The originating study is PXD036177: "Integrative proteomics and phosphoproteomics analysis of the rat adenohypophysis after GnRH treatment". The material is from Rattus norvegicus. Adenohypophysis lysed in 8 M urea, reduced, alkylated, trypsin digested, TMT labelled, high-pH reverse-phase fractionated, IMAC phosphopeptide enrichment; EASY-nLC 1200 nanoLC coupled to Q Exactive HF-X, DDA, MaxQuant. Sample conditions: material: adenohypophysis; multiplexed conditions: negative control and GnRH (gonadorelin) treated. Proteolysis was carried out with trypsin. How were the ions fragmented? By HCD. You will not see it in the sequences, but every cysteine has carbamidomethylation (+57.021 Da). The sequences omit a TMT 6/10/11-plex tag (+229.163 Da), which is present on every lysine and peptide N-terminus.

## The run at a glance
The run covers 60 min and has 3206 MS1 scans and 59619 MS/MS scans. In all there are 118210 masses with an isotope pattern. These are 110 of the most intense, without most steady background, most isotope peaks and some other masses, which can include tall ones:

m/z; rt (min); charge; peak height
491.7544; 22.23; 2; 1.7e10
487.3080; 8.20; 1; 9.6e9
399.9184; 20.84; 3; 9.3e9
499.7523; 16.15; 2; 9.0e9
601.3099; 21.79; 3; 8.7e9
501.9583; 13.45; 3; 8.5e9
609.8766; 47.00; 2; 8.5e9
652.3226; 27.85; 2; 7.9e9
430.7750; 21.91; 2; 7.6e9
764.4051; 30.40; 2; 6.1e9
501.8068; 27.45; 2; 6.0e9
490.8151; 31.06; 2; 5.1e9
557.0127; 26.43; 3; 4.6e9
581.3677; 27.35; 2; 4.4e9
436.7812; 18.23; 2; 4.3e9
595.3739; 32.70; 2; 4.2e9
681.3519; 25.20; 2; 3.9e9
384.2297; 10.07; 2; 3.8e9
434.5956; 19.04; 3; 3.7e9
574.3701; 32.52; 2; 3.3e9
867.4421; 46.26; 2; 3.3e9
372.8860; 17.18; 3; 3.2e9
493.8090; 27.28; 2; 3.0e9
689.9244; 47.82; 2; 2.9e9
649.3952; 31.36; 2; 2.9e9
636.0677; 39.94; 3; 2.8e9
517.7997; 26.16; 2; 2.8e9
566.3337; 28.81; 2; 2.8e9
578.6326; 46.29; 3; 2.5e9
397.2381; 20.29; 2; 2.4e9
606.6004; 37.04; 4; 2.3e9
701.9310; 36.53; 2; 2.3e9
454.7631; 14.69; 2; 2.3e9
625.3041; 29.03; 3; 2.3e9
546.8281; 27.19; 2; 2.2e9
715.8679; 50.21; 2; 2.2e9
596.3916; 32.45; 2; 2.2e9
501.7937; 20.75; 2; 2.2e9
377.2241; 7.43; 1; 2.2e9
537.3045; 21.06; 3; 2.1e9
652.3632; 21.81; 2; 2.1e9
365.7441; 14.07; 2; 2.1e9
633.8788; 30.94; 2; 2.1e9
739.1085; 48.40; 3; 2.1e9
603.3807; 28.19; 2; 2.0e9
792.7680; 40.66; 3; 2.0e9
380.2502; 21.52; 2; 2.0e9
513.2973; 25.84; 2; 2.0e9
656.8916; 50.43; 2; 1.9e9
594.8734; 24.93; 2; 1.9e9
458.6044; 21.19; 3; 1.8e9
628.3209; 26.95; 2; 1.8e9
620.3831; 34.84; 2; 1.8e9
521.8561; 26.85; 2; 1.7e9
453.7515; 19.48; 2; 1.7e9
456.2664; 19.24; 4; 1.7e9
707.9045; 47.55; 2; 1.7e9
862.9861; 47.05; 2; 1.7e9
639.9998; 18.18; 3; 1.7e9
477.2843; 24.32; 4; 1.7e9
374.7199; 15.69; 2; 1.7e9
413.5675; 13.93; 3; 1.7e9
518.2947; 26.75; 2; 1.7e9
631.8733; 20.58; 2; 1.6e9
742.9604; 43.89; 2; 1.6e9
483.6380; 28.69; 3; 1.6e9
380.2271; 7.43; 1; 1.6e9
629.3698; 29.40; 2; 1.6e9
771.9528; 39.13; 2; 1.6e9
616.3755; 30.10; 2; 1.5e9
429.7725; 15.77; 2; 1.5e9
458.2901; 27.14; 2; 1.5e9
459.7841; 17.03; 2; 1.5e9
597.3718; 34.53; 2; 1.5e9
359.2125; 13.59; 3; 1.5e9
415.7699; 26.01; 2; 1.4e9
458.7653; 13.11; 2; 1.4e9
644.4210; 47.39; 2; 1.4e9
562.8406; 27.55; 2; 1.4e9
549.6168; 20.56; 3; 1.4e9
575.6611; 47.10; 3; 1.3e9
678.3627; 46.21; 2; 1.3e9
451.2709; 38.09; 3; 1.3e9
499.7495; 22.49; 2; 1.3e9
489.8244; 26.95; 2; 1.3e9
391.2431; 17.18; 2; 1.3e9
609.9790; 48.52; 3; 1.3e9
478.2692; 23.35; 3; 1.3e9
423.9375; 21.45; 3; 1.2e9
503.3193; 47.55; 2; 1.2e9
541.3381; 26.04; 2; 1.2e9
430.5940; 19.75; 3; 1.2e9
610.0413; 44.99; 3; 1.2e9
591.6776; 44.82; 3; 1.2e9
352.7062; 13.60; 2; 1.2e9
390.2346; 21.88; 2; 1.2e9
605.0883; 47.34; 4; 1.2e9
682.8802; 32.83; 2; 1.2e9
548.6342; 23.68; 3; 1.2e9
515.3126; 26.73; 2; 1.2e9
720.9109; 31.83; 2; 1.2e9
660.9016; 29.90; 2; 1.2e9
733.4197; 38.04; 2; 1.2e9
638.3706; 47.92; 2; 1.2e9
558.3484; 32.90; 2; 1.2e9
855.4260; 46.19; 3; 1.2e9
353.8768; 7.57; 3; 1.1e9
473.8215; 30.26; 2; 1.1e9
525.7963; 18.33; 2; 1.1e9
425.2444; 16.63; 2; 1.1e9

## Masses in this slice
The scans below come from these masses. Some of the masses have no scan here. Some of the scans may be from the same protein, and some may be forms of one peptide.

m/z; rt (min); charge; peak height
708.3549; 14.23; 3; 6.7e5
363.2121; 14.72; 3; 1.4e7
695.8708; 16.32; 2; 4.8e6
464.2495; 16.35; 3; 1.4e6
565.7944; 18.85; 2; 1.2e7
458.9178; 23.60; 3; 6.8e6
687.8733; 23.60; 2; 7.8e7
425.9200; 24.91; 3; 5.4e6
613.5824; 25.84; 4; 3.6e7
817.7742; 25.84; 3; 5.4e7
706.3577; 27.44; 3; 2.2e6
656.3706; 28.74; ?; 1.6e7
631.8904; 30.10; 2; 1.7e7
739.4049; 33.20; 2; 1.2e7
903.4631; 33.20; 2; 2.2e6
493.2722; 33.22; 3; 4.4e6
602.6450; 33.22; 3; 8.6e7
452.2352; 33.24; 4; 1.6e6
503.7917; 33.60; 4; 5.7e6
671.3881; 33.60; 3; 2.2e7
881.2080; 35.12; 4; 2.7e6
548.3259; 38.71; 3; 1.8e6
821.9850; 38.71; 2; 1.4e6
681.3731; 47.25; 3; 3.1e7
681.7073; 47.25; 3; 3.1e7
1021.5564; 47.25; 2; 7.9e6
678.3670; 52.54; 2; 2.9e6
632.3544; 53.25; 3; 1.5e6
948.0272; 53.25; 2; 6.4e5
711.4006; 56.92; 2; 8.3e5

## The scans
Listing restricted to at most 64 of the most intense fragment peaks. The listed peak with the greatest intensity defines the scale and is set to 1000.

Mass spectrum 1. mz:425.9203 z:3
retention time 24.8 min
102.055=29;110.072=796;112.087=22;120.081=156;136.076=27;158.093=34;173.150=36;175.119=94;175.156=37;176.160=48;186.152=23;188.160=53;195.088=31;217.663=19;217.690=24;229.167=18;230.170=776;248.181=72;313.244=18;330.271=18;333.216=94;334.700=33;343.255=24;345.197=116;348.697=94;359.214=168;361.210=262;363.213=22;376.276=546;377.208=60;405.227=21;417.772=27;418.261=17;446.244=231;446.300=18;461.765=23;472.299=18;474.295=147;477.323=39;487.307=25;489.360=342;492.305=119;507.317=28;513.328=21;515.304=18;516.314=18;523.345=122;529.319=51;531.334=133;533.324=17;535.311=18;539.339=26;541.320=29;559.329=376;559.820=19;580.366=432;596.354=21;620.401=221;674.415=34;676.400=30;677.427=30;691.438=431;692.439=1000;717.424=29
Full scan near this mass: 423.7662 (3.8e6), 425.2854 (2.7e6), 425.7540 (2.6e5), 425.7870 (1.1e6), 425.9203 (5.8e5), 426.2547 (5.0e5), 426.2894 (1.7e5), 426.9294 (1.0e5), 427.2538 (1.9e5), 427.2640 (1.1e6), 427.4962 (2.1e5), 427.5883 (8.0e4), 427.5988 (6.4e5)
Peak annotations: 110.072 = imm H | 230.170 = cleaved tag | 376.276 = y1 | 580.366 = y3 | 559.329 = b3 | 446.244 = b2 | 359.214 = y4^2 | 120.081 = imm F | 531.334 = a3 | 523.345 = y2 | 345.197 = b1 | 348.697 = b4^2 | 377.208 = b5^2 | 195.088 = internal HG | 541.320 = b3-18 | 717.424 = y4
Putative peptide: N[Deamidated]TIHGFK (0.99)
Source protein: Heat shock 70 kDa protein 4L (Hspa4l, F7F2F3)

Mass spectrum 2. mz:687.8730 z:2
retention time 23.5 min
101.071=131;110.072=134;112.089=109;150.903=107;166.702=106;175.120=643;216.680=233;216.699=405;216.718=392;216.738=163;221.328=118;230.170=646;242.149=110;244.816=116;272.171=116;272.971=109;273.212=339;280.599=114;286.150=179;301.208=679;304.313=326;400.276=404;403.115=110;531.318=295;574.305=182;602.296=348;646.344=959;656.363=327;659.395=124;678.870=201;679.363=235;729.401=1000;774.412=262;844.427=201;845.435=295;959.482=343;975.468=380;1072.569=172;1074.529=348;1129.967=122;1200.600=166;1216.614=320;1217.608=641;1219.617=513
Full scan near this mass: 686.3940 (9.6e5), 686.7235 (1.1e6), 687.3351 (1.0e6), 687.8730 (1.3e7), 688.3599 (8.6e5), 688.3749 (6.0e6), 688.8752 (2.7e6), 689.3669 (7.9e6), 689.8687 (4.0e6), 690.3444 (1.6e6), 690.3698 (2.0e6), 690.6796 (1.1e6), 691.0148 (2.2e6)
Peak annotations: 729.401 = y6 | 646.344 = b4 | 301.208 = b1 | 230.170 = cleaved tag | 175.120 = y1 | 400.276 = b2 | 975.468 = y8 | 1074.529 = y9 | 959.482 = b7 | 273.212 = a1 | 845.435 = b6 | 531.318 = b3 | 774.412 = b5 | 679.363 = precursor-17^2 | 678.870 = precursor-18^2 | 844.427 = y7 | 286.150 = y2-17 | 1072.569 = b8 | 101.071 = imm Q | 242.149 = internal LQ
Putative peptide: AVMDQANLQR (0.99)
Source protein: Heat shock 70 kDa protein 4L (Hspa4l, F7F2F3)

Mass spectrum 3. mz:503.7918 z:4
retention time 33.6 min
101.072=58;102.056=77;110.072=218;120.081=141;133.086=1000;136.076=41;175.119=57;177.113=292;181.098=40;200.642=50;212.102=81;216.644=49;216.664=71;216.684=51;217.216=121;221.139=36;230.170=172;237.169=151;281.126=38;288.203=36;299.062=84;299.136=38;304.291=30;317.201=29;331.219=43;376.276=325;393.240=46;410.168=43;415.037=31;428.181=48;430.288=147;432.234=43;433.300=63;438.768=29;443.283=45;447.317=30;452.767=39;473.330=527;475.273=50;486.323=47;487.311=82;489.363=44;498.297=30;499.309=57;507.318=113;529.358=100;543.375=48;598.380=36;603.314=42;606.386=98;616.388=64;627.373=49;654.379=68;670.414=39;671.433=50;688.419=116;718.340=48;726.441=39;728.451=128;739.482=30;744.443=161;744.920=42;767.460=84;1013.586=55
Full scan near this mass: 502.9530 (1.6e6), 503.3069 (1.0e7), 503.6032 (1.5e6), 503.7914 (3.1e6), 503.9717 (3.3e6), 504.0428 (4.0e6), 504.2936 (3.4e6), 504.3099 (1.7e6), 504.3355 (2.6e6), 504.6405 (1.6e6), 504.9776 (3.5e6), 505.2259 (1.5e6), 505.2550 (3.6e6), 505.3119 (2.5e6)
Peak annotations: 473.330 = y2 | 376.276 = y1 | 230.170 = cleaved tag | 744.443 = b5 | 237.169 = y2^2 | 430.288 = b2 | 529.358 = b3 | 102.056 = imm E | 616.388 = b4 | 101.072 = imm Q | 1013.586 = b8 | 428.181 = internal PNSE | 726.441 = b5-18 | 299.136 = internal PNS | 281.126 = internal PNS-18 | 598.380 = b4-18 | 317.201 = b1
Putative peptide: SLVSQPTAPNSEVPK (0.99)
Source protein: FERM, ARHGEF and pleckstrin domain-containing protein 1 (Farp1, F1LYQ8)

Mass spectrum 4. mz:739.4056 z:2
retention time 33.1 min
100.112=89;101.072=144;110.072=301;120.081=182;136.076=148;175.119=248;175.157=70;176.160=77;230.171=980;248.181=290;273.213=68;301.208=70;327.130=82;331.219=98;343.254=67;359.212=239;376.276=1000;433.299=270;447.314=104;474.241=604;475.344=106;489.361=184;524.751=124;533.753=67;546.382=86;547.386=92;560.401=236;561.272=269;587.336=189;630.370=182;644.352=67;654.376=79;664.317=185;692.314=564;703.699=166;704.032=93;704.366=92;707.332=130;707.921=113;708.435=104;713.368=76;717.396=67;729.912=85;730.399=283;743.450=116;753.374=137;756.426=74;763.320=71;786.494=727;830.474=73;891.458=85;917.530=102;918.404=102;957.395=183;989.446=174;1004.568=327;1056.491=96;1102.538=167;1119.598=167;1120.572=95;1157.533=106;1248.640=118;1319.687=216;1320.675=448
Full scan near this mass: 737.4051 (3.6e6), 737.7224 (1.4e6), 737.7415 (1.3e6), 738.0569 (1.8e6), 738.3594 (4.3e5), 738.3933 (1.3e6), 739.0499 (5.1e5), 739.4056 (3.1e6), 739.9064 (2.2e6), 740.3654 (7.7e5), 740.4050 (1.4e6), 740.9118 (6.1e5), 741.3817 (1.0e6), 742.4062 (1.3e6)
Peak annotations: 376.276 = y1 | 230.171 = cleaved tag | 786.494 = y5 | 474.241 = b2 | 692.314 = b4 | 1004.568 = y7 | 730.399 = precursor-18^2 | 561.272 = b3 | 359.212 = b1 | 560.401 = y3 | 664.317 = a4 | 489.361 = y2 | 989.446 = b7 | 1119.598 = y8 | 1102.538 = b8 | 918.404 = b6 | 917.530 = y6 | 331.219 = a1
Putative peptide: EDSMPEALK (0.99)
Source protein: FERM, ARHGEF and pleckstrin domain-containing protein 1 (Farp1, F1LYQ8)

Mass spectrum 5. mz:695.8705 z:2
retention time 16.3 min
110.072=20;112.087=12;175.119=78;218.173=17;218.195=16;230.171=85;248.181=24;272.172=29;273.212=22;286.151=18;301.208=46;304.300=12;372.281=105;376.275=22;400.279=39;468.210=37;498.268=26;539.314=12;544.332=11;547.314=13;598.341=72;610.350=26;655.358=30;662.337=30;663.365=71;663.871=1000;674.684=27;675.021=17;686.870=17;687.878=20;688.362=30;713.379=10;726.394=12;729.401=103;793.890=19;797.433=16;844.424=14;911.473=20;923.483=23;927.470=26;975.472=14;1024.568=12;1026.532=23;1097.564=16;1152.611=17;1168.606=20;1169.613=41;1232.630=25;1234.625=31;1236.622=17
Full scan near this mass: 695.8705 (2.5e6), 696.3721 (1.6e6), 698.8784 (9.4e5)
Against scan 2, this peptide measures about 15.99 Da heavier. Shared peaks include scan 2's b1, b2, y1, y6 and y7. Shifted by that mass: that scan's b3 to 547.314, b4 to 662.337, b7 to 975.472.
Peak annotations: 663.871 = precursor-64^2 | 372.281 = a2 | 729.401 = y6 | 230.171 = cleaved tag | 175.119 = y1 | 598.341 = b4-64 | 301.208 = b1 | 400.279 = b2 | 662.337 = b4 | 927.470 = y8-64 | 1026.532 = y9-64 | 273.212 = a1 | 286.151 = y2-17 | 686.870 = precursor-18^2 | 797.433 = b6-64 | 975.472 = b7 | 844.424 = y7 | 547.314 = b3 | 1024.568 = b8-64 | 726.394 = b5-64 | 112.087 = imm R-17
Putative peptide: AVM[Oxidation]DQANLQR (0.99)
Source protein: Heat shock 70 kDa protein 4L (Hspa4l, F7F2F3)

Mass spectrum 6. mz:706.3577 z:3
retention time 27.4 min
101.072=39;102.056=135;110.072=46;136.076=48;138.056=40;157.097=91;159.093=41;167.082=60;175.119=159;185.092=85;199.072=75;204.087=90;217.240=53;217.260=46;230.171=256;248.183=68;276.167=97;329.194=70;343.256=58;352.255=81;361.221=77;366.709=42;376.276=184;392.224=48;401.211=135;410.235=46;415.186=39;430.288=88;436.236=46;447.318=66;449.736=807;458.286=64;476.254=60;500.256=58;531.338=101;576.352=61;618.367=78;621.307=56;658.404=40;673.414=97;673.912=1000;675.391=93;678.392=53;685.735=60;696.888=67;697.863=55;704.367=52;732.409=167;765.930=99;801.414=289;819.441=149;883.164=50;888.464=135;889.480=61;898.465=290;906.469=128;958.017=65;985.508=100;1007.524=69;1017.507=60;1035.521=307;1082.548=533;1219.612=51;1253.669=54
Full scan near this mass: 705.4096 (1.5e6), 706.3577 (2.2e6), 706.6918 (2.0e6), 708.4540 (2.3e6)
Peak annotations: 449.736 = y8^2 | 1082.548 = y10 | 1035.521 = b9 | 898.465 = y8 | 801.414 = y7 | 230.171 = cleaved tag | 732.409 = b6 | 175.119 = y1 | 819.441 = b7 | 102.056 = imm E | 401.211 = y7^2 | 888.464 = b8-18 | 906.469 = b8 | 531.338 = b3 | 985.508 = y9 | 675.391 = b5 | 157.097 = internal PS-28 | 430.288 = b2 | 185.092 = internal PS | 618.367 = b4 | 361.221 = y3 | 1007.524 = a9 | 1017.507 = b9-18 | 167.082 = internal PS-18 | 476.254 = y4 | 704.367 = y6 | 1219.612 = b11
Putative peptide: TVTSGGSSEPSPPEVDVSR (0.99)
Source protein: F-box protein 38 (Fbxo38, D3ZIK8)

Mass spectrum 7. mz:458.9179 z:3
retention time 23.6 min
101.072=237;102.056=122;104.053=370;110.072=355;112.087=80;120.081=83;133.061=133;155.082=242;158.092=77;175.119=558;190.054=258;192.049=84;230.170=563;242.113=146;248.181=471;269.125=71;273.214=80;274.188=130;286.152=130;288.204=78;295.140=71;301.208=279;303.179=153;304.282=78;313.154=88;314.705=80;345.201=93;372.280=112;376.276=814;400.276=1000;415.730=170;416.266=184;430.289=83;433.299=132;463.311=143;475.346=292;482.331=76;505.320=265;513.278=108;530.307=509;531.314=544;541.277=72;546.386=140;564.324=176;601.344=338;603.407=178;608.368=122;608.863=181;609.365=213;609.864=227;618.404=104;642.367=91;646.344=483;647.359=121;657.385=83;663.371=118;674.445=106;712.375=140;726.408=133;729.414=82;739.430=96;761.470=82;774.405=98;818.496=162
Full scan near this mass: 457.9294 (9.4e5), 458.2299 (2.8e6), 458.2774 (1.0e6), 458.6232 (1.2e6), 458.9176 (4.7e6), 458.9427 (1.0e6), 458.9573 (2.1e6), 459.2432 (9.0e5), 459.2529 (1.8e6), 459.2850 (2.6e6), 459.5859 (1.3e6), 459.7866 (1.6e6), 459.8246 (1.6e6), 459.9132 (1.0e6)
Same neutral mass as scan 2, in a different charge state and at about the same time. Recurring here: scan 2's b1, b2, b3, b4, b5, y1 and y6.
Peak annotations: 400.276 = b2 | 230.170 = cleaved tag | 175.119 = y1 | 531.314 = b3 | 530.307 = y4 | 646.344 = b4 | 104.053 = imm M | 601.344 = y5 | 301.208 = b1 | 101.072 = imm Q | 416.266 = y3 | 303.179 = y2 | 712.375 = y6-17 | 286.152 = y2-17 | 372.280 = a2 | 513.278 = y4-17 | 774.405 = b5 | 729.414 = y6 | 273.214 = a1 | 112.087 = imm R-17 | 158.092 = y1-17
Putative peptide: AVMDQANLQR (0.99)
Source protein: Heat shock 70 kDa protein 4L (Hspa4l, F7F2F3)

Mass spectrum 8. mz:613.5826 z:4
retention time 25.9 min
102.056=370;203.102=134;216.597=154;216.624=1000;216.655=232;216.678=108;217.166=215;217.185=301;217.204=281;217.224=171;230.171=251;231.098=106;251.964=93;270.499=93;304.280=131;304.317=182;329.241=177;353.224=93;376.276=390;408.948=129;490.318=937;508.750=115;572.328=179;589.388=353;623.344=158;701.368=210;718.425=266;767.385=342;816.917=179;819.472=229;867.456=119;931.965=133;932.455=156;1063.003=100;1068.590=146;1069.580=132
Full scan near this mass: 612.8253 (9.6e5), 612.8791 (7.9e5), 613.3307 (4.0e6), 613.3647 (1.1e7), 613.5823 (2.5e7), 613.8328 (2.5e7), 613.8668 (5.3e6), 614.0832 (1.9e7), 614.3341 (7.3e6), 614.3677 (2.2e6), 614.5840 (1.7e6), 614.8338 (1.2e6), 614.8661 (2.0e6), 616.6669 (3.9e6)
Peak annotations: 490.318 = y2 | 376.276 = y1 | 102.056 = imm E | 589.388 = y3 | 767.385 = b9^2 | 718.425 = y4 | 230.171 = cleaved tag | 819.472 = y5 | 701.368 = b4 | 572.328 = b3 | 816.917 = b10^2 | 329.241 = b1 | 203.102 = internal TE-28 | 931.965 = b12^2 | 867.456 = b11^2 | 231.098 = internal TE
Putative peptide: VENEEGKCEVTEVNK (0.99)
Source protein: Activator of 90 kDa heat shock protein ATPase homolog 1 (Ahsa1, M0R811)

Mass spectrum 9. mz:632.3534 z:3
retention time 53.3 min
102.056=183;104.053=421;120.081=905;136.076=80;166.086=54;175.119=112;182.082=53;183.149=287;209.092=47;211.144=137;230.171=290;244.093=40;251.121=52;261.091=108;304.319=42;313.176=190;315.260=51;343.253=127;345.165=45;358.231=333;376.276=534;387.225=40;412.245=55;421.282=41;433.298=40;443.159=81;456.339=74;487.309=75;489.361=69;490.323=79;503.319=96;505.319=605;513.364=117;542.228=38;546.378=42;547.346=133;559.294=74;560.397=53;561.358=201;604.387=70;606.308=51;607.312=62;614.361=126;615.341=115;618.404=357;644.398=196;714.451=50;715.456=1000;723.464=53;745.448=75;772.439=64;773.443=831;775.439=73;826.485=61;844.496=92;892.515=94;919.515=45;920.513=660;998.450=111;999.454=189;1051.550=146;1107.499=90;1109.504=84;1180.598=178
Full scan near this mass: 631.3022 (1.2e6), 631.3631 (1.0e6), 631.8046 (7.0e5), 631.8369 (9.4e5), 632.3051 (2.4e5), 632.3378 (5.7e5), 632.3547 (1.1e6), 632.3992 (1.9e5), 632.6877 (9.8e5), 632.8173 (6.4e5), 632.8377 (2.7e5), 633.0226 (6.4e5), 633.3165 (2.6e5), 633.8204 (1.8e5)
Peak annotations: 715.456 = y4 | 120.081 = imm F | 773.443 = b5 | 920.513 = b6 | 505.319 = y2 | 376.276 = y1 | 104.053 = imm M | 618.404 = y3 | 358.231 = y4^2 | 230.171 = cleaved tag | 183.149 = internal PL-28 | 644.398 = b4 | 102.056 = imm E | 1180.598 = b8 | 1051.550 = b7 | 211.144 = internal PL | 343.253 = b1 | 513.364 = b3 | 261.091 = internal ME | 892.515 = a6 | 844.496 = y5 | 745.448 = a5 | 487.309 = y2-18 | 456.339 = b2 | 826.485 = y5-18 | 315.260 = a1
Putative peptide: ILGMEFMEPLEK (0.99)
Source protein: Meckelin (Tmem67, P0C152)

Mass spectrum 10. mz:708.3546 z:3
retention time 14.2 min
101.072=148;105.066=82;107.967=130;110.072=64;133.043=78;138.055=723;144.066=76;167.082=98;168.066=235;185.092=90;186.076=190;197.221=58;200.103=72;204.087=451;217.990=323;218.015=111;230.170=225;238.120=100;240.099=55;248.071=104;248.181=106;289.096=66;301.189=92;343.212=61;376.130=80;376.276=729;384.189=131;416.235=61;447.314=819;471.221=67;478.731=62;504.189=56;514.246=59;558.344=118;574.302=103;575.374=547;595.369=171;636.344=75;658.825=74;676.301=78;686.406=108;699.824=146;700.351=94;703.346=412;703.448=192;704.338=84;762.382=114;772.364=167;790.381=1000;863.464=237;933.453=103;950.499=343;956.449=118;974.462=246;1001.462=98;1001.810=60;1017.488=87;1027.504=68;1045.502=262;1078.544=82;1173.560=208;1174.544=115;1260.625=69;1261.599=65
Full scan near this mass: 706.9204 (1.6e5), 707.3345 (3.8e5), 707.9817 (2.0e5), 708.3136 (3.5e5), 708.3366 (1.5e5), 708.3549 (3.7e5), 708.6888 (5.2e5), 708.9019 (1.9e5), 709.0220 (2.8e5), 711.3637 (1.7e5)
Peak annotations: 790.381 = b6 | 447.314 = y2 | 376.276 = y1 | 575.374 = y3 | 703.346 = b5 | 950.499 = y6 | 1045.502 = b9 | 974.462 = b8 | 863.464 = y5 | 230.170 = cleaved tag | 1173.560 = b10 | 772.364 = b6-18 | 101.072 = imm Q | 384.189 = internal PSAQ | 956.449 = b8-18 | 558.344 = y3-17 | 762.382 = a6 | 686.406 = y4-17 | 248.071 = internal SC | 574.302 = b4 | 167.082 = internal SP-18 | 185.092 = internal SP | 1078.544 = y7 | 376.130 = internal QSC | 133.043 = imm C(cam) | 658.825 = y10-17^2 | 200.103 = internal AQ | 1027.504 = b9-18 | 471.221 = internal PSAQS | 289.096 = internal CQ | 416.235 = b2 | 504.189 = internal QSCQ
Putative peptide: GEGTESPSAQSCQQAK (0.99)
Source protein: FERM, ARHGEF and pleckstrin domain-containing protein 1 (Farp1, F1LYQ8)

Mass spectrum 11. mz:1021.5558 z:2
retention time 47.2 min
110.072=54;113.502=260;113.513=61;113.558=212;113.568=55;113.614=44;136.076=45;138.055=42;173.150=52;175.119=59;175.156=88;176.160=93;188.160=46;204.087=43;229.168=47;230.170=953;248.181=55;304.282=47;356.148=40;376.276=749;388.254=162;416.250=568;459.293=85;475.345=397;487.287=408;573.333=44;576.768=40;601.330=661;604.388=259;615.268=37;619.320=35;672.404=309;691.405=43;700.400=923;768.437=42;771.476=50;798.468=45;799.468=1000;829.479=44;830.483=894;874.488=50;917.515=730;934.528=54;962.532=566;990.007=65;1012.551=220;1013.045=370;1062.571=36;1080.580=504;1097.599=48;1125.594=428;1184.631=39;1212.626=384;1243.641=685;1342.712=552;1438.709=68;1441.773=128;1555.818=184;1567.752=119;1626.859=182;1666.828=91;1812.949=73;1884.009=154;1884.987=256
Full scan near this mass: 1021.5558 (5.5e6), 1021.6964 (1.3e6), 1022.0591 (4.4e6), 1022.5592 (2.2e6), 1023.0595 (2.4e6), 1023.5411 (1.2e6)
Peak annotations: 799.468 = b5 | 230.170 = cleaved tag | 700.400 = b4 | 830.483 = y5 | 376.276 = y1 | 917.515 = y6 | 1243.641 = y8 | 601.330 = b3 | 416.250 = b1 | 962.532 = b6 | 1342.712 = y9 | 1080.580 = y7 | 1125.594 = b7 | 487.287 = b2 | 475.345 = y2 | 1212.626 = b8 | 1013.045 = precursor-17^2 | 672.404 = a4 | 604.388 = y3 | 1012.551 = precursor-18^2 | 1555.818 = y11 | 1626.859 = y12 | 388.254 = a1 | 1441.773 = y10 | 1567.752 = b11 | 1666.828 = b12 | 459.293 = a2 | 771.476 = a5 | 1097.599 = a7 | 136.076 = imm Y | 573.333 = a3 | 356.148 = internal PEE | 1184.631 = a8 | 1062.571 = y7-18
Putative peptide: WANVVYYSPEEVK (0.99)
Source protein: Serum paraoxonase/arylesterase 2 (Pon2, Q6AXM8)

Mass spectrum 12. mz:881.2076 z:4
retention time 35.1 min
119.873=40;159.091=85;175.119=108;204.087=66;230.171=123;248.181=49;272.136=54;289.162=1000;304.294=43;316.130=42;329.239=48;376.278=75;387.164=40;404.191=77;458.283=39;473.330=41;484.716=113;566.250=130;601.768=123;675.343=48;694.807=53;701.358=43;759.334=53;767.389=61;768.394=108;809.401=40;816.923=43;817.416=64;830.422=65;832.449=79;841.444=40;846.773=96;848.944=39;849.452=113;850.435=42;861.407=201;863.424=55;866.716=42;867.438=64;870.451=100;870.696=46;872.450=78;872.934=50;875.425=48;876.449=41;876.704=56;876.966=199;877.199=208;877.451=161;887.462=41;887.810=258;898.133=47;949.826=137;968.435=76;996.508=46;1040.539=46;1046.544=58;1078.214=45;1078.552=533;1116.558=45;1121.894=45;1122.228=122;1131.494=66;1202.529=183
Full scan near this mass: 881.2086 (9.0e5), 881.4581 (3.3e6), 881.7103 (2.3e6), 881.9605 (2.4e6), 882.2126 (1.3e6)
Against scan 8, this peptide measures about 1070.50 Da heavier. The peaks in common include scan 8's b1, b4, b9^2, b10^2 and b11^2.
Peak annotations: 289.162 = y2 | 1078.552 = b23^3 | 887.810 = b17^3 | 861.407 = y8 | 876.966 = precursor-17^4 | 949.826 = b19^3 | 230.171 = cleaved tag | 849.452 = b16^3 | 175.119 = y1 | 404.191 = y3 | 830.422 = b5 | 867.438 = b11^2 | 767.389 = b9^2 | 876.704 = precursor-18^4 | 272.136 = y2-17 | 675.343 = y6 | 329.239 = b1 | 898.133 = y20^3 | 1116.558 = b24^3 | 701.358 = b4 | 816.923 = b10^2 | 387.164 = y3-17 | 458.283 = b2
Putative peptide: VENEEGKCEVTEVNKLDGEASIN[Deamidated]NR (0.99)
Source protein: Activator of 90 kDa heat shock protein ATPase homolog 1 (Ahsa1, M0R811)

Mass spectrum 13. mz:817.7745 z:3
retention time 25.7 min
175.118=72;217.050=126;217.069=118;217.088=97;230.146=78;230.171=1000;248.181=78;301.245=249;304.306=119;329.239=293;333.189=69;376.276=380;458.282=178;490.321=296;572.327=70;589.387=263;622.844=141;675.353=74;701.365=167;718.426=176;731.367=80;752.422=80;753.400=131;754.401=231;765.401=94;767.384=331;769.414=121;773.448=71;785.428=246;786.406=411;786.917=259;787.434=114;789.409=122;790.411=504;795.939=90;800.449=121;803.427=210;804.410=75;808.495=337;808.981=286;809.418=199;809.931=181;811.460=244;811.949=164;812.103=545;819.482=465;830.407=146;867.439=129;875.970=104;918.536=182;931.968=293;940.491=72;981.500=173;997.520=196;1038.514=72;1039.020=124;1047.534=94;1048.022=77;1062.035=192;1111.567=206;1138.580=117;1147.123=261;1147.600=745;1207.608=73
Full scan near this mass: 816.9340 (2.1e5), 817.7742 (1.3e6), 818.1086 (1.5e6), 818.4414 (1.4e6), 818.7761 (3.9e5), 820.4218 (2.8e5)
Same neutral mass as scan 8, in a different charge state and at about the same time. Recurring here: scan 8's b9^2, b11^2, b12^2, y1, y2, y3, y4 and y5.
Peak annotations: 230.171 = cleaved tag | 812.103 = precursor-17^3 | 819.482 = y5 | 376.276 = y1 | 767.384 = b9^2 | 490.321 = y2 | 931.968 = b12^2 | 329.239 = b1 | 589.387 = y3 | 301.245 = a1 | 811.460 = y10^2 | 997.520 = y13^2 | 1062.035 = y14^2 | 918.536 = y6 | 458.282 = b2 | 718.426 = y4 | 981.500 = b13^2 | 701.365 = b4 | 830.407 = b5 | 622.844 = b7^2 | 867.439 = b11^2 | 1039.020 = b14^2 iso1 | 875.970 = y11^2 | 1207.608 = y8 | 1038.514 = b14^2 | 940.491 = y12^2 | 572.327 = b3
Putative peptide: VENEEGKCEVTEVNK (0.99)
Source protein: Activator of 90 kDa heat shock protein ATPase homolog 1 (Ahsa1, M0R811)

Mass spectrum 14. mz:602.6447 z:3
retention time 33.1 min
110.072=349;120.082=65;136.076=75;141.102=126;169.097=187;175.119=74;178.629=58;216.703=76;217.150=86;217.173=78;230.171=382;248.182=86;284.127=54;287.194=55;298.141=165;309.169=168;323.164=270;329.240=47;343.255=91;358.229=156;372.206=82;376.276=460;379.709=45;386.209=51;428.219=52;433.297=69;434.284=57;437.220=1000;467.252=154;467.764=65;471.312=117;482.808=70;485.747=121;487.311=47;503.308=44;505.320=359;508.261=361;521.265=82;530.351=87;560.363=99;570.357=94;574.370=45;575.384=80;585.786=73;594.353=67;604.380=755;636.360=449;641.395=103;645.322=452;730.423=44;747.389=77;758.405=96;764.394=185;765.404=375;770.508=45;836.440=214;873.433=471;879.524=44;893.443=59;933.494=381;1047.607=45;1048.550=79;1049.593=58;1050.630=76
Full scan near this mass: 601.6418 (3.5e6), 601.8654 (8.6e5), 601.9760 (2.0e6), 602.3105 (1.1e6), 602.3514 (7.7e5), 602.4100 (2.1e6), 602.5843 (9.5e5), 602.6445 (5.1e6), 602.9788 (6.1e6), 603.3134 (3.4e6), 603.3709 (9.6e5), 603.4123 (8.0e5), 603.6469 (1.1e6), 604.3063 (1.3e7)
Peak annotations: 437.220 = b5^2 | 873.433 = b5 | 376.276 = y1 | 645.322 = b3 | 636.360 = y3 | 230.171 = cleaved tag | 933.494 = y6 | 765.404 = y4 | 508.261 = b2 | 505.320 = y2 | 110.072 = imm H | 323.164 = b3^2 | 836.440 = y5 | 169.097 = internal PA | 298.141 = internal PAE | 467.252 = y6^2 | 141.102 = internal PA-28 | 485.747 = b6^2 | 758.405 = b4 | 521.265 = b7^2 | 747.389 = y4-18 | 136.076 = imm Y | 585.786 = b8^2 | 284.127 = internal DPA | 428.219 = b5-18^2 | 487.311 = y2-18 | 379.709 = b4^2
Putative peptide: YDHLDPAEMEK (0.99)
Source protein: Heat shock 70 kDa protein 4L (Hspa4l, F7F2F3)

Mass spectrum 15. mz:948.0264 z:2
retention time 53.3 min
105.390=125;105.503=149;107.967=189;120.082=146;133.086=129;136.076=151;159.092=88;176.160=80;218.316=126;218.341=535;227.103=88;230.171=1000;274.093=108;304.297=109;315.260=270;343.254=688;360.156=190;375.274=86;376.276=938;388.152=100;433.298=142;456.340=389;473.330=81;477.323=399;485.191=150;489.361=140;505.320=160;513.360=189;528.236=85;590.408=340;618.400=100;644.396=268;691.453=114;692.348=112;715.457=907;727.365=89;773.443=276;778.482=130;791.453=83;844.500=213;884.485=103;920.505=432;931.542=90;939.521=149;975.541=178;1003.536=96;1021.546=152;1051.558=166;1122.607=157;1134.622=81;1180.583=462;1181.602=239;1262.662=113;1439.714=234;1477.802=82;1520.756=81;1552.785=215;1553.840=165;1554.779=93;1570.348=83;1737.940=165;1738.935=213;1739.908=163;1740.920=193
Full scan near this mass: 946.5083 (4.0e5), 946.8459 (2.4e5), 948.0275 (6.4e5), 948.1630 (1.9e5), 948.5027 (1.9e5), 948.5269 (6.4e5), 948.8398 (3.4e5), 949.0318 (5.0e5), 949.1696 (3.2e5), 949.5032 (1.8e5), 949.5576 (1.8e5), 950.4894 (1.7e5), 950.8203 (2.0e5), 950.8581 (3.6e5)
The same neutral mass as scan 9, at another charge and at about the same time. Shared peaks include that scan's b6, b7, b8, y1, y2, y3, y4 and y5.
Peak annotations: 230.171 = cleaved tag | 376.276 = y1 | 715.457 = y4 | 343.254 = b1 | 1180.583 = b8 | 920.505 = b6 | 456.340 = b2 | 773.443 = b5 | 315.260 = a1 | 644.396 = b4 | 1439.714 = y10 | 1552.785 = y11 | 844.500 = y5 | 513.360 = b3 | 975.541 = y6 | 1051.558 = b7 | 505.320 = y2 | 1122.607 = y7 | 939.521 = precursor-17^2 | 120.082 = imm F | 618.400 = y3 | 227.103 = internal EP
Putative peptide: ILGMEFMEPLEK (0.99)
Source protein: Meckelin (Tmem67, P0C152)

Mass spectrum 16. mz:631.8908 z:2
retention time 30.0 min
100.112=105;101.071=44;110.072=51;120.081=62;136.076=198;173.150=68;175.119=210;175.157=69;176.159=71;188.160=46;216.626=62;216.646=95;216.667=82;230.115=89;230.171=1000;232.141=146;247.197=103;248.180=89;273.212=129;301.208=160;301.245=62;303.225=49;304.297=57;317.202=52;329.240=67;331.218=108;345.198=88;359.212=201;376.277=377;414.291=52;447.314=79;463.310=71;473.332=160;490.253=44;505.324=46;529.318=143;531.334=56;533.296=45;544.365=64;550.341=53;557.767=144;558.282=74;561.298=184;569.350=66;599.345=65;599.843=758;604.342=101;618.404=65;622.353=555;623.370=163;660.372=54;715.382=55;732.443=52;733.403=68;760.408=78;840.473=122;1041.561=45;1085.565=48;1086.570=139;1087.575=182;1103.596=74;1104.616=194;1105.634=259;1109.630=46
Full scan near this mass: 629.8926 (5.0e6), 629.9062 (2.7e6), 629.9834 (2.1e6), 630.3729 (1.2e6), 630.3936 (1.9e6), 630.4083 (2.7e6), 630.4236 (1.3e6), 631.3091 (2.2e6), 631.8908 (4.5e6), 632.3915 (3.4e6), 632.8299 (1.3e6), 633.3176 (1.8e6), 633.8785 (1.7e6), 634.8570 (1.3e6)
Peak annotations: 230.171 = cleaved tag | 376.277 = y1 | 623.370 = precursor-17^2 | 531.334 = b3 | 660.372 = b4 | 732.443 = y4 | 317.202 = b1
Putative peptide: STLELNK (0.60); alternatively TLSNLEK (0.15)
Source protein: Transcription activation suppressor family member 2 (Tasor2, D3ZVI2), if the peptide is right

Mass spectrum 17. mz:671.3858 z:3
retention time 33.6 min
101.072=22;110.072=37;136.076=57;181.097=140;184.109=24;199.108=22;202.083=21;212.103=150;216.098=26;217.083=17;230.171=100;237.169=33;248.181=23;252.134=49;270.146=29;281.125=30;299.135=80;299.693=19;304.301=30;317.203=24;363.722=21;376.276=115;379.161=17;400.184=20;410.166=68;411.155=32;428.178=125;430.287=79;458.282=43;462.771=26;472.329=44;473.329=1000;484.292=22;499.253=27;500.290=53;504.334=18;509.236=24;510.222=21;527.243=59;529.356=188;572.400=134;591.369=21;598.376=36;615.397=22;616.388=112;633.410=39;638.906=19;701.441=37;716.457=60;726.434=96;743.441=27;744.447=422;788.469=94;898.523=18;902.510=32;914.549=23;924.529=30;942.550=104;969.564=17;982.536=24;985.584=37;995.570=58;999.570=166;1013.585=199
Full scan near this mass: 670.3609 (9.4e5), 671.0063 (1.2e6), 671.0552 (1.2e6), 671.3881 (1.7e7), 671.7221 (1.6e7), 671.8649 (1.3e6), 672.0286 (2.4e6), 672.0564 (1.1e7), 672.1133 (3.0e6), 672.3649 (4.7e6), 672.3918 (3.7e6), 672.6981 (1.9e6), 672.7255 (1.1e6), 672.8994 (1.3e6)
The same neutral mass as scan 3, in a different charge state and at about the same time. The peaks in common include scan 3's b2, b3, b4, b5, b8, y1, y2 and y2^2.
Peak annotations: 473.329 = y2 | 744.447 = b5 | 1013.585 = b8 | 529.356 = b3 | 999.570 = y7 | 212.103 = internal PN | 181.097 = internal PT-18 | 572.400 = y3 | 428.178 = internal PNSE | 376.276 = y1 | 616.388 = b4 | 942.550 = b7 | 230.171 = cleaved tag | 726.434 = b5-18 | 788.469 = y5 | 299.135 = internal PNS | 430.287 = b2 | 716.457 = a5 | 995.570 = b8-18 | 500.290 = y7^2 | 252.134 = internal PTA-18 | 985.584 = a8 | 701.441 = y4 | 598.376 = b4-18 | 237.169 = y2^2 | 902.510 = y6 | 924.529 = b7-18 | 281.125 = internal PNS-18 | 270.146 = internal PTA | 216.098 = internal SQ | 982.536 = y7-17 | 317.203 = b1 | 184.109 = internal PN-28 | 914.549 = a7 | 101.072 = imm Q | 199.108 = internal PT | 202.083 = internal NS | 217.083 = internal SE
Putative peptide: SLVSQPTAPNSEVPK (0.99)
Source protein: FERM, ARHGEF and pleckstrin domain-containing protein 1 (Farp1, F1LYQ8)

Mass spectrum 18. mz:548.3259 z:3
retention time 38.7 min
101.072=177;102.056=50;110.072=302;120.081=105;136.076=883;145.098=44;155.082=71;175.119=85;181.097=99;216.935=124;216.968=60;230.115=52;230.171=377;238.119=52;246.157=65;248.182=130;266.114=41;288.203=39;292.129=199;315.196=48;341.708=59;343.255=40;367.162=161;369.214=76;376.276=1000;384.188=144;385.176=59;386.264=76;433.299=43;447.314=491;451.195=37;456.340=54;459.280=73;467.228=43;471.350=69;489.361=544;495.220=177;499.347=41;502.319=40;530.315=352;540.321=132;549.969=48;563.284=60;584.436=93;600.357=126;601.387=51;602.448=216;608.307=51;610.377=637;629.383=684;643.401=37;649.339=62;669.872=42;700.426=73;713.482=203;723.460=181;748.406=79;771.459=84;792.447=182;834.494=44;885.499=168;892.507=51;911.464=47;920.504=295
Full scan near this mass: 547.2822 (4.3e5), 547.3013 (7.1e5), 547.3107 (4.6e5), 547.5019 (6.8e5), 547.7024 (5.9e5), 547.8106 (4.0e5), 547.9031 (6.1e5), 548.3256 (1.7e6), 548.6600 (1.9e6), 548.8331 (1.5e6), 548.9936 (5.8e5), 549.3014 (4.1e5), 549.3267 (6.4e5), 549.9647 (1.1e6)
Peak annotations: 376.276 = y1 | 136.076 = imm Y | 629.383 = b4 | 610.377 = y3 | 447.314 = y2 | 230.171 = cleaved tag | 530.315 = b3 | 920.504 = b6 | 292.129 = internal YQ | 792.447 = b5 | 723.460 = y4 | 101.072 = imm Q | 459.280 = b2 | 601.387 = a4 | 892.507 = a6 | 834.494 = y5-17 | 502.319 = a3
Putative peptide: TQAVYQIYAK (0.99)
Source protein: Dpy-19 like C-mannosyltransferase 3 (Dpy19l3, D4A9G5)

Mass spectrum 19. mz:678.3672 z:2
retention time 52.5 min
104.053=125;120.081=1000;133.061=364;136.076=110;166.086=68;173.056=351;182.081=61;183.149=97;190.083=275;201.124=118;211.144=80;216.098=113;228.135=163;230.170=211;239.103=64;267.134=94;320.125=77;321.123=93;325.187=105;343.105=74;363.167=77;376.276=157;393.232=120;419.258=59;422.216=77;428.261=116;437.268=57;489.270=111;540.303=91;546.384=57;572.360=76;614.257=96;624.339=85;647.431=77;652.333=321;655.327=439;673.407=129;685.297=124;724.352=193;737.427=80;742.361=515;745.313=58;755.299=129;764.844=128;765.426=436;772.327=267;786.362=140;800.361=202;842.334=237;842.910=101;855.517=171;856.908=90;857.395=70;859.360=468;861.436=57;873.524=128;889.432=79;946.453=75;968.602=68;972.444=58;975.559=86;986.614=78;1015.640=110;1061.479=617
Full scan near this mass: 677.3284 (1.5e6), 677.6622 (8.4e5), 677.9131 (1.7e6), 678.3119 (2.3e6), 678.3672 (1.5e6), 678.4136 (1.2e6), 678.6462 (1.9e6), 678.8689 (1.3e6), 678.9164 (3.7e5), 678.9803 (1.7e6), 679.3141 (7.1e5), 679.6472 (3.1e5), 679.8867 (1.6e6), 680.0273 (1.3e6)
Peak annotations: 120.081 = imm F | 652.333 = b3 | 230.170 = cleaved tag | 489.270 = b2 | 136.076 = imm Y | 325.187 = internal PLN | 267.134 = y2 | 975.559 = b6 | 624.339 = a3 | 363.167 = y3-18 | 166.086 = y1
Putative peptide: VCYLPLNTF (0.80)
Source protein: FERM, ARHGEF and pleckstrin domain-containing protein 1 (Farp1, F1LYQ8), if the peptide is right

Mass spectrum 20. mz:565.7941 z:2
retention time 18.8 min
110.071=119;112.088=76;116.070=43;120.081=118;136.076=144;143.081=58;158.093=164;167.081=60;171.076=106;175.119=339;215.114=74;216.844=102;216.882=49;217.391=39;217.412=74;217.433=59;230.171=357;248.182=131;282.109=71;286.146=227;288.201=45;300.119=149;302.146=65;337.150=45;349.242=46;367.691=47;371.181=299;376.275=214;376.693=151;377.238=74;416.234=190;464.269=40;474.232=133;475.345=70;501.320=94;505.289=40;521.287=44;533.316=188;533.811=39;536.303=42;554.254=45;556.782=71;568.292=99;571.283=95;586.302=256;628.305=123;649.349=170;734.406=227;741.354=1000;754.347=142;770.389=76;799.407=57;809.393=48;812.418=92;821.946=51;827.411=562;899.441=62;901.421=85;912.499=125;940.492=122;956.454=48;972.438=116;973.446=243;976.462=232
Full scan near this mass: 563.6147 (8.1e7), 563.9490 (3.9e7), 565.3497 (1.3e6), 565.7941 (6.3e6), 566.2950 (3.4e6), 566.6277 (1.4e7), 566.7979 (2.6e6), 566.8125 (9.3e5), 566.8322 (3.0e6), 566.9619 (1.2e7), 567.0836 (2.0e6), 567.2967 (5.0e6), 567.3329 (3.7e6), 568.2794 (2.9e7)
Peak annotations: 230.171 = cleaved tag | 175.119 = y1 | 649.349 = b4 | 158.093 = y1-17 | 136.076 = imm Y | 754.347 = y7 | 120.081 = imm F | 812.418 = b5 | 112.088 = imm R-17 | 377.238 = b1 | 215.114 = y2-17 | 556.782 = precursor-18^2 | 302.146 = y3-17 | 899.441 = b6 | 956.454 = b7 | 349.242 = a1 | 521.287 = b3 | 464.269 = b2
Putative peptide: FSGQYSGR (0.99)
Source protein: RCG47026 (rCG_47026, A6KUH2)

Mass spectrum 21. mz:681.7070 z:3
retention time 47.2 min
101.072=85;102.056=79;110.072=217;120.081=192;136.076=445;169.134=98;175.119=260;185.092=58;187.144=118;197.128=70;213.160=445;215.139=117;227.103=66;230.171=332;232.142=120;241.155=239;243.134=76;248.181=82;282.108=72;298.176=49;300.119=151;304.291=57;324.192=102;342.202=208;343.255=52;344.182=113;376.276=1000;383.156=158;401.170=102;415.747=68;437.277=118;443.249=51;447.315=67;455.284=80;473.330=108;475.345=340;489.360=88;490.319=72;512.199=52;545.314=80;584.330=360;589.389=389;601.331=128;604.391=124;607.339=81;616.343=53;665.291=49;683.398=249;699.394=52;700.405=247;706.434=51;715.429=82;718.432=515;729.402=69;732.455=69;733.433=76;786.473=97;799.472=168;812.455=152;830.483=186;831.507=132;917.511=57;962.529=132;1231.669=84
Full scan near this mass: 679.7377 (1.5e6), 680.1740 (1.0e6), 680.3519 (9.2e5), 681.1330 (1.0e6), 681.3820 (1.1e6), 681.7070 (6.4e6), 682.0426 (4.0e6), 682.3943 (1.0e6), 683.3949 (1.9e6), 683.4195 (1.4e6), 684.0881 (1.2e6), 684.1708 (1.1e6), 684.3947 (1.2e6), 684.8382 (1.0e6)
Peak annotations: 376.276 = y1 | 136.076 = imm Y | 475.345 = y2 | 230.171 = cleaved tag | 700.405 = b4 | 830.483 = y5 | 799.472 = b5 | 962.529 = b6 | 601.331 = b3 | 604.391 = y3 | 715.429 = y4-18 | 102.056 = imm E | 733.433 = y4 | 415.747 = y5^2 | 917.511 = y6
Putative peptide: WANVVYYSPEEVK with an M+1 precursor (0.99)
Source protein: Serum paraoxonase/arylesterase 2 (Pon2, Q6AXM8)

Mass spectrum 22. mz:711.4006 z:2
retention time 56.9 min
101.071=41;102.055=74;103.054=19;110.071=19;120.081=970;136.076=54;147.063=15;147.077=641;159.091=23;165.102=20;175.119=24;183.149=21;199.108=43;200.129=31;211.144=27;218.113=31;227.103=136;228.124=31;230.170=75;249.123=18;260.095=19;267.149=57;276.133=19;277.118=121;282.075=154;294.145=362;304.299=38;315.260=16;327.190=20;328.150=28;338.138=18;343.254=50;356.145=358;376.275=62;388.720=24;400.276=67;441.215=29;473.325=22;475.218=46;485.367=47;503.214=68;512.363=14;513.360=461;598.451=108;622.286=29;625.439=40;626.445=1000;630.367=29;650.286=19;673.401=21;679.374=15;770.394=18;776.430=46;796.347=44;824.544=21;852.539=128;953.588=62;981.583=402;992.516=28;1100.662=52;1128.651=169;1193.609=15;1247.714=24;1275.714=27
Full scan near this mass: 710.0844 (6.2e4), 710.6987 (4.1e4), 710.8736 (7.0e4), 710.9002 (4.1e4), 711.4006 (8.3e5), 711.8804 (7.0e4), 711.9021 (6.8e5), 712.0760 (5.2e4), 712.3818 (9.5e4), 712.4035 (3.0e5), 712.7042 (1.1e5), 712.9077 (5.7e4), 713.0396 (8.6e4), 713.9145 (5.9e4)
Peak annotations: 626.445 = b4 | 120.081 = imm F | 147.077 = y1 | 513.360 = b3 | 981.583 = b7 | 294.145 = y2 | 356.145 = internal PEE | 1128.651 = b8 | 227.103 = internal PE | 852.539 = b6 | 277.118 = y2-17 | 598.451 = a4 | 230.170 = cleaved tag | 102.055 = imm E | 503.214 = internal PEEF | 400.276 = b2 | 953.588 = a7 | 1100.662 = a8 | 343.254 = b1 | 485.367 = a3 | 796.347 = y6 | 199.108 = internal PE-28 | 101.071 = imm Q | 441.215 = y3 | 211.144 = internal IP | 1275.714 = b9 | 183.149 = internal IP-28 | 824.544 = a6 | 276.133 = y2-18 | 650.286 = internal PEEFF | 315.260 = a1
Putative peptide: LGLIPEEFFQ (0.99)
Source protein: ATP synthase peripheral stalk subunit b, mitochondrial (Atp5pb, P19511)

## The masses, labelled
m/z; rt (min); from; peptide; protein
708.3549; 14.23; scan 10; GEGTESPSAQSCQQAK; Farp1
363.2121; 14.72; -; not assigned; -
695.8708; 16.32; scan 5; AVM[Oxidation]DQANLQR; Hspa4l
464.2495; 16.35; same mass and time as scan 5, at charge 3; AVM[Oxidation]DQANLQR; Hspa4l
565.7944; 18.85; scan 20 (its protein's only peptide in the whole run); FSGQYSGR; RCG47026 (A6KUH2) (rests on one peptide)
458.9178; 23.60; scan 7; AVMDQANLQR; Hspa4l
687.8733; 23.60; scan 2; AVMDQANLQR; Hspa4l
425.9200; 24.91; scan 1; N[Deamidated]TIHGFK; Hspa4l
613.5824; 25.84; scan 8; VENEEGKCEVTEVNK; Ahsa1
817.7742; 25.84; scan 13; VENEEGKCEVTEVNK; Ahsa1
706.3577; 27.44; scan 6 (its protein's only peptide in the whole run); TVTSGGSSEPSPPEVDVSR; Fbxo38 (rests on one peptide)
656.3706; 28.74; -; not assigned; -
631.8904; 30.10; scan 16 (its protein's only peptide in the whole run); STLELNK (uncertain); Tasor2, if the peptide is right (rests on one peptide)
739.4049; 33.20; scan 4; EDSMPEALK; Farp1
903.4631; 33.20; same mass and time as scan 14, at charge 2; YDHLDPAEMEK; Hspa4l
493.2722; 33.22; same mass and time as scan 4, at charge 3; EDSMPEALK; Farp1
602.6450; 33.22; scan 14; YDHLDPAEMEK; Hspa4l
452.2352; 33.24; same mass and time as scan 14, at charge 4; YDHLDPAEMEK; Hspa4l
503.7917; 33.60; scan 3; SLVSQPTAPNSEVPK; Farp1
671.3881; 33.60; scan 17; SLVSQPTAPNSEVPK; Farp1
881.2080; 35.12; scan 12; VENEEGKCEVTEVNKLDGEASIN[Deamidated]NR; Ahsa1
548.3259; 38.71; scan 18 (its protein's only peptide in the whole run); TQAVYQIYAK; Dpy19l3 (rests on one peptide)
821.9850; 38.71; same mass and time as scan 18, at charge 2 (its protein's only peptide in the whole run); TQAVYQIYAK; Dpy19l3 (rests on one peptide)
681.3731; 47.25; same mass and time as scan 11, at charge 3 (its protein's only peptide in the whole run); WANVVYYSPEEVK; Pon2 (rests on one peptide)
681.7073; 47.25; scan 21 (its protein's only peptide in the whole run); WANVVYYSPEEVK with an M+1 precursor; Pon2 (rests on one peptide)
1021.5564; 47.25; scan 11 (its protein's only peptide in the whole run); WANVVYYSPEEVK; Pon2 (rests on one peptide)
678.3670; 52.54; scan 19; VCYLPLNTF (uncertain); Farp1, if the peptide is right
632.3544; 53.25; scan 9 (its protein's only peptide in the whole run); ILGMEFMEPLEK; Tmem67 (rests on one peptide)
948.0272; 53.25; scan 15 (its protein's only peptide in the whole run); ILGMEFMEPLEK; Tmem67 (rests on one peptide)
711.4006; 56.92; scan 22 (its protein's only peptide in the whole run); LGLIPEEFFQ; Atp5pb (rests on one peptide)

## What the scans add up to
- Scans 1, 2, 5, 7 and 14: 3 peptides of Heat shock 70 kDa protein 4L (Hspa4l, F7F2F3). These scans cover residues 241-247, 502-511 and 905-915 of its 1017 residues.
- Scans 3, 4, 10 and 17: 3 peptides of FERM, ARHGEF and pleckstrin domain-containing protein 1 (Farp1, F1LYQ8). These scans cover residues 373-387, 398-413 and 576-584 of its 1049 residues. Scan 19 may belong here too.
- Scans 8, 12 and 13: 2 peptides of Activator of 90 kDa heat shock protein ATPase homolog 1 (Ahsa1, M0R811). These scans cover residues 49-73 of its 338 residues.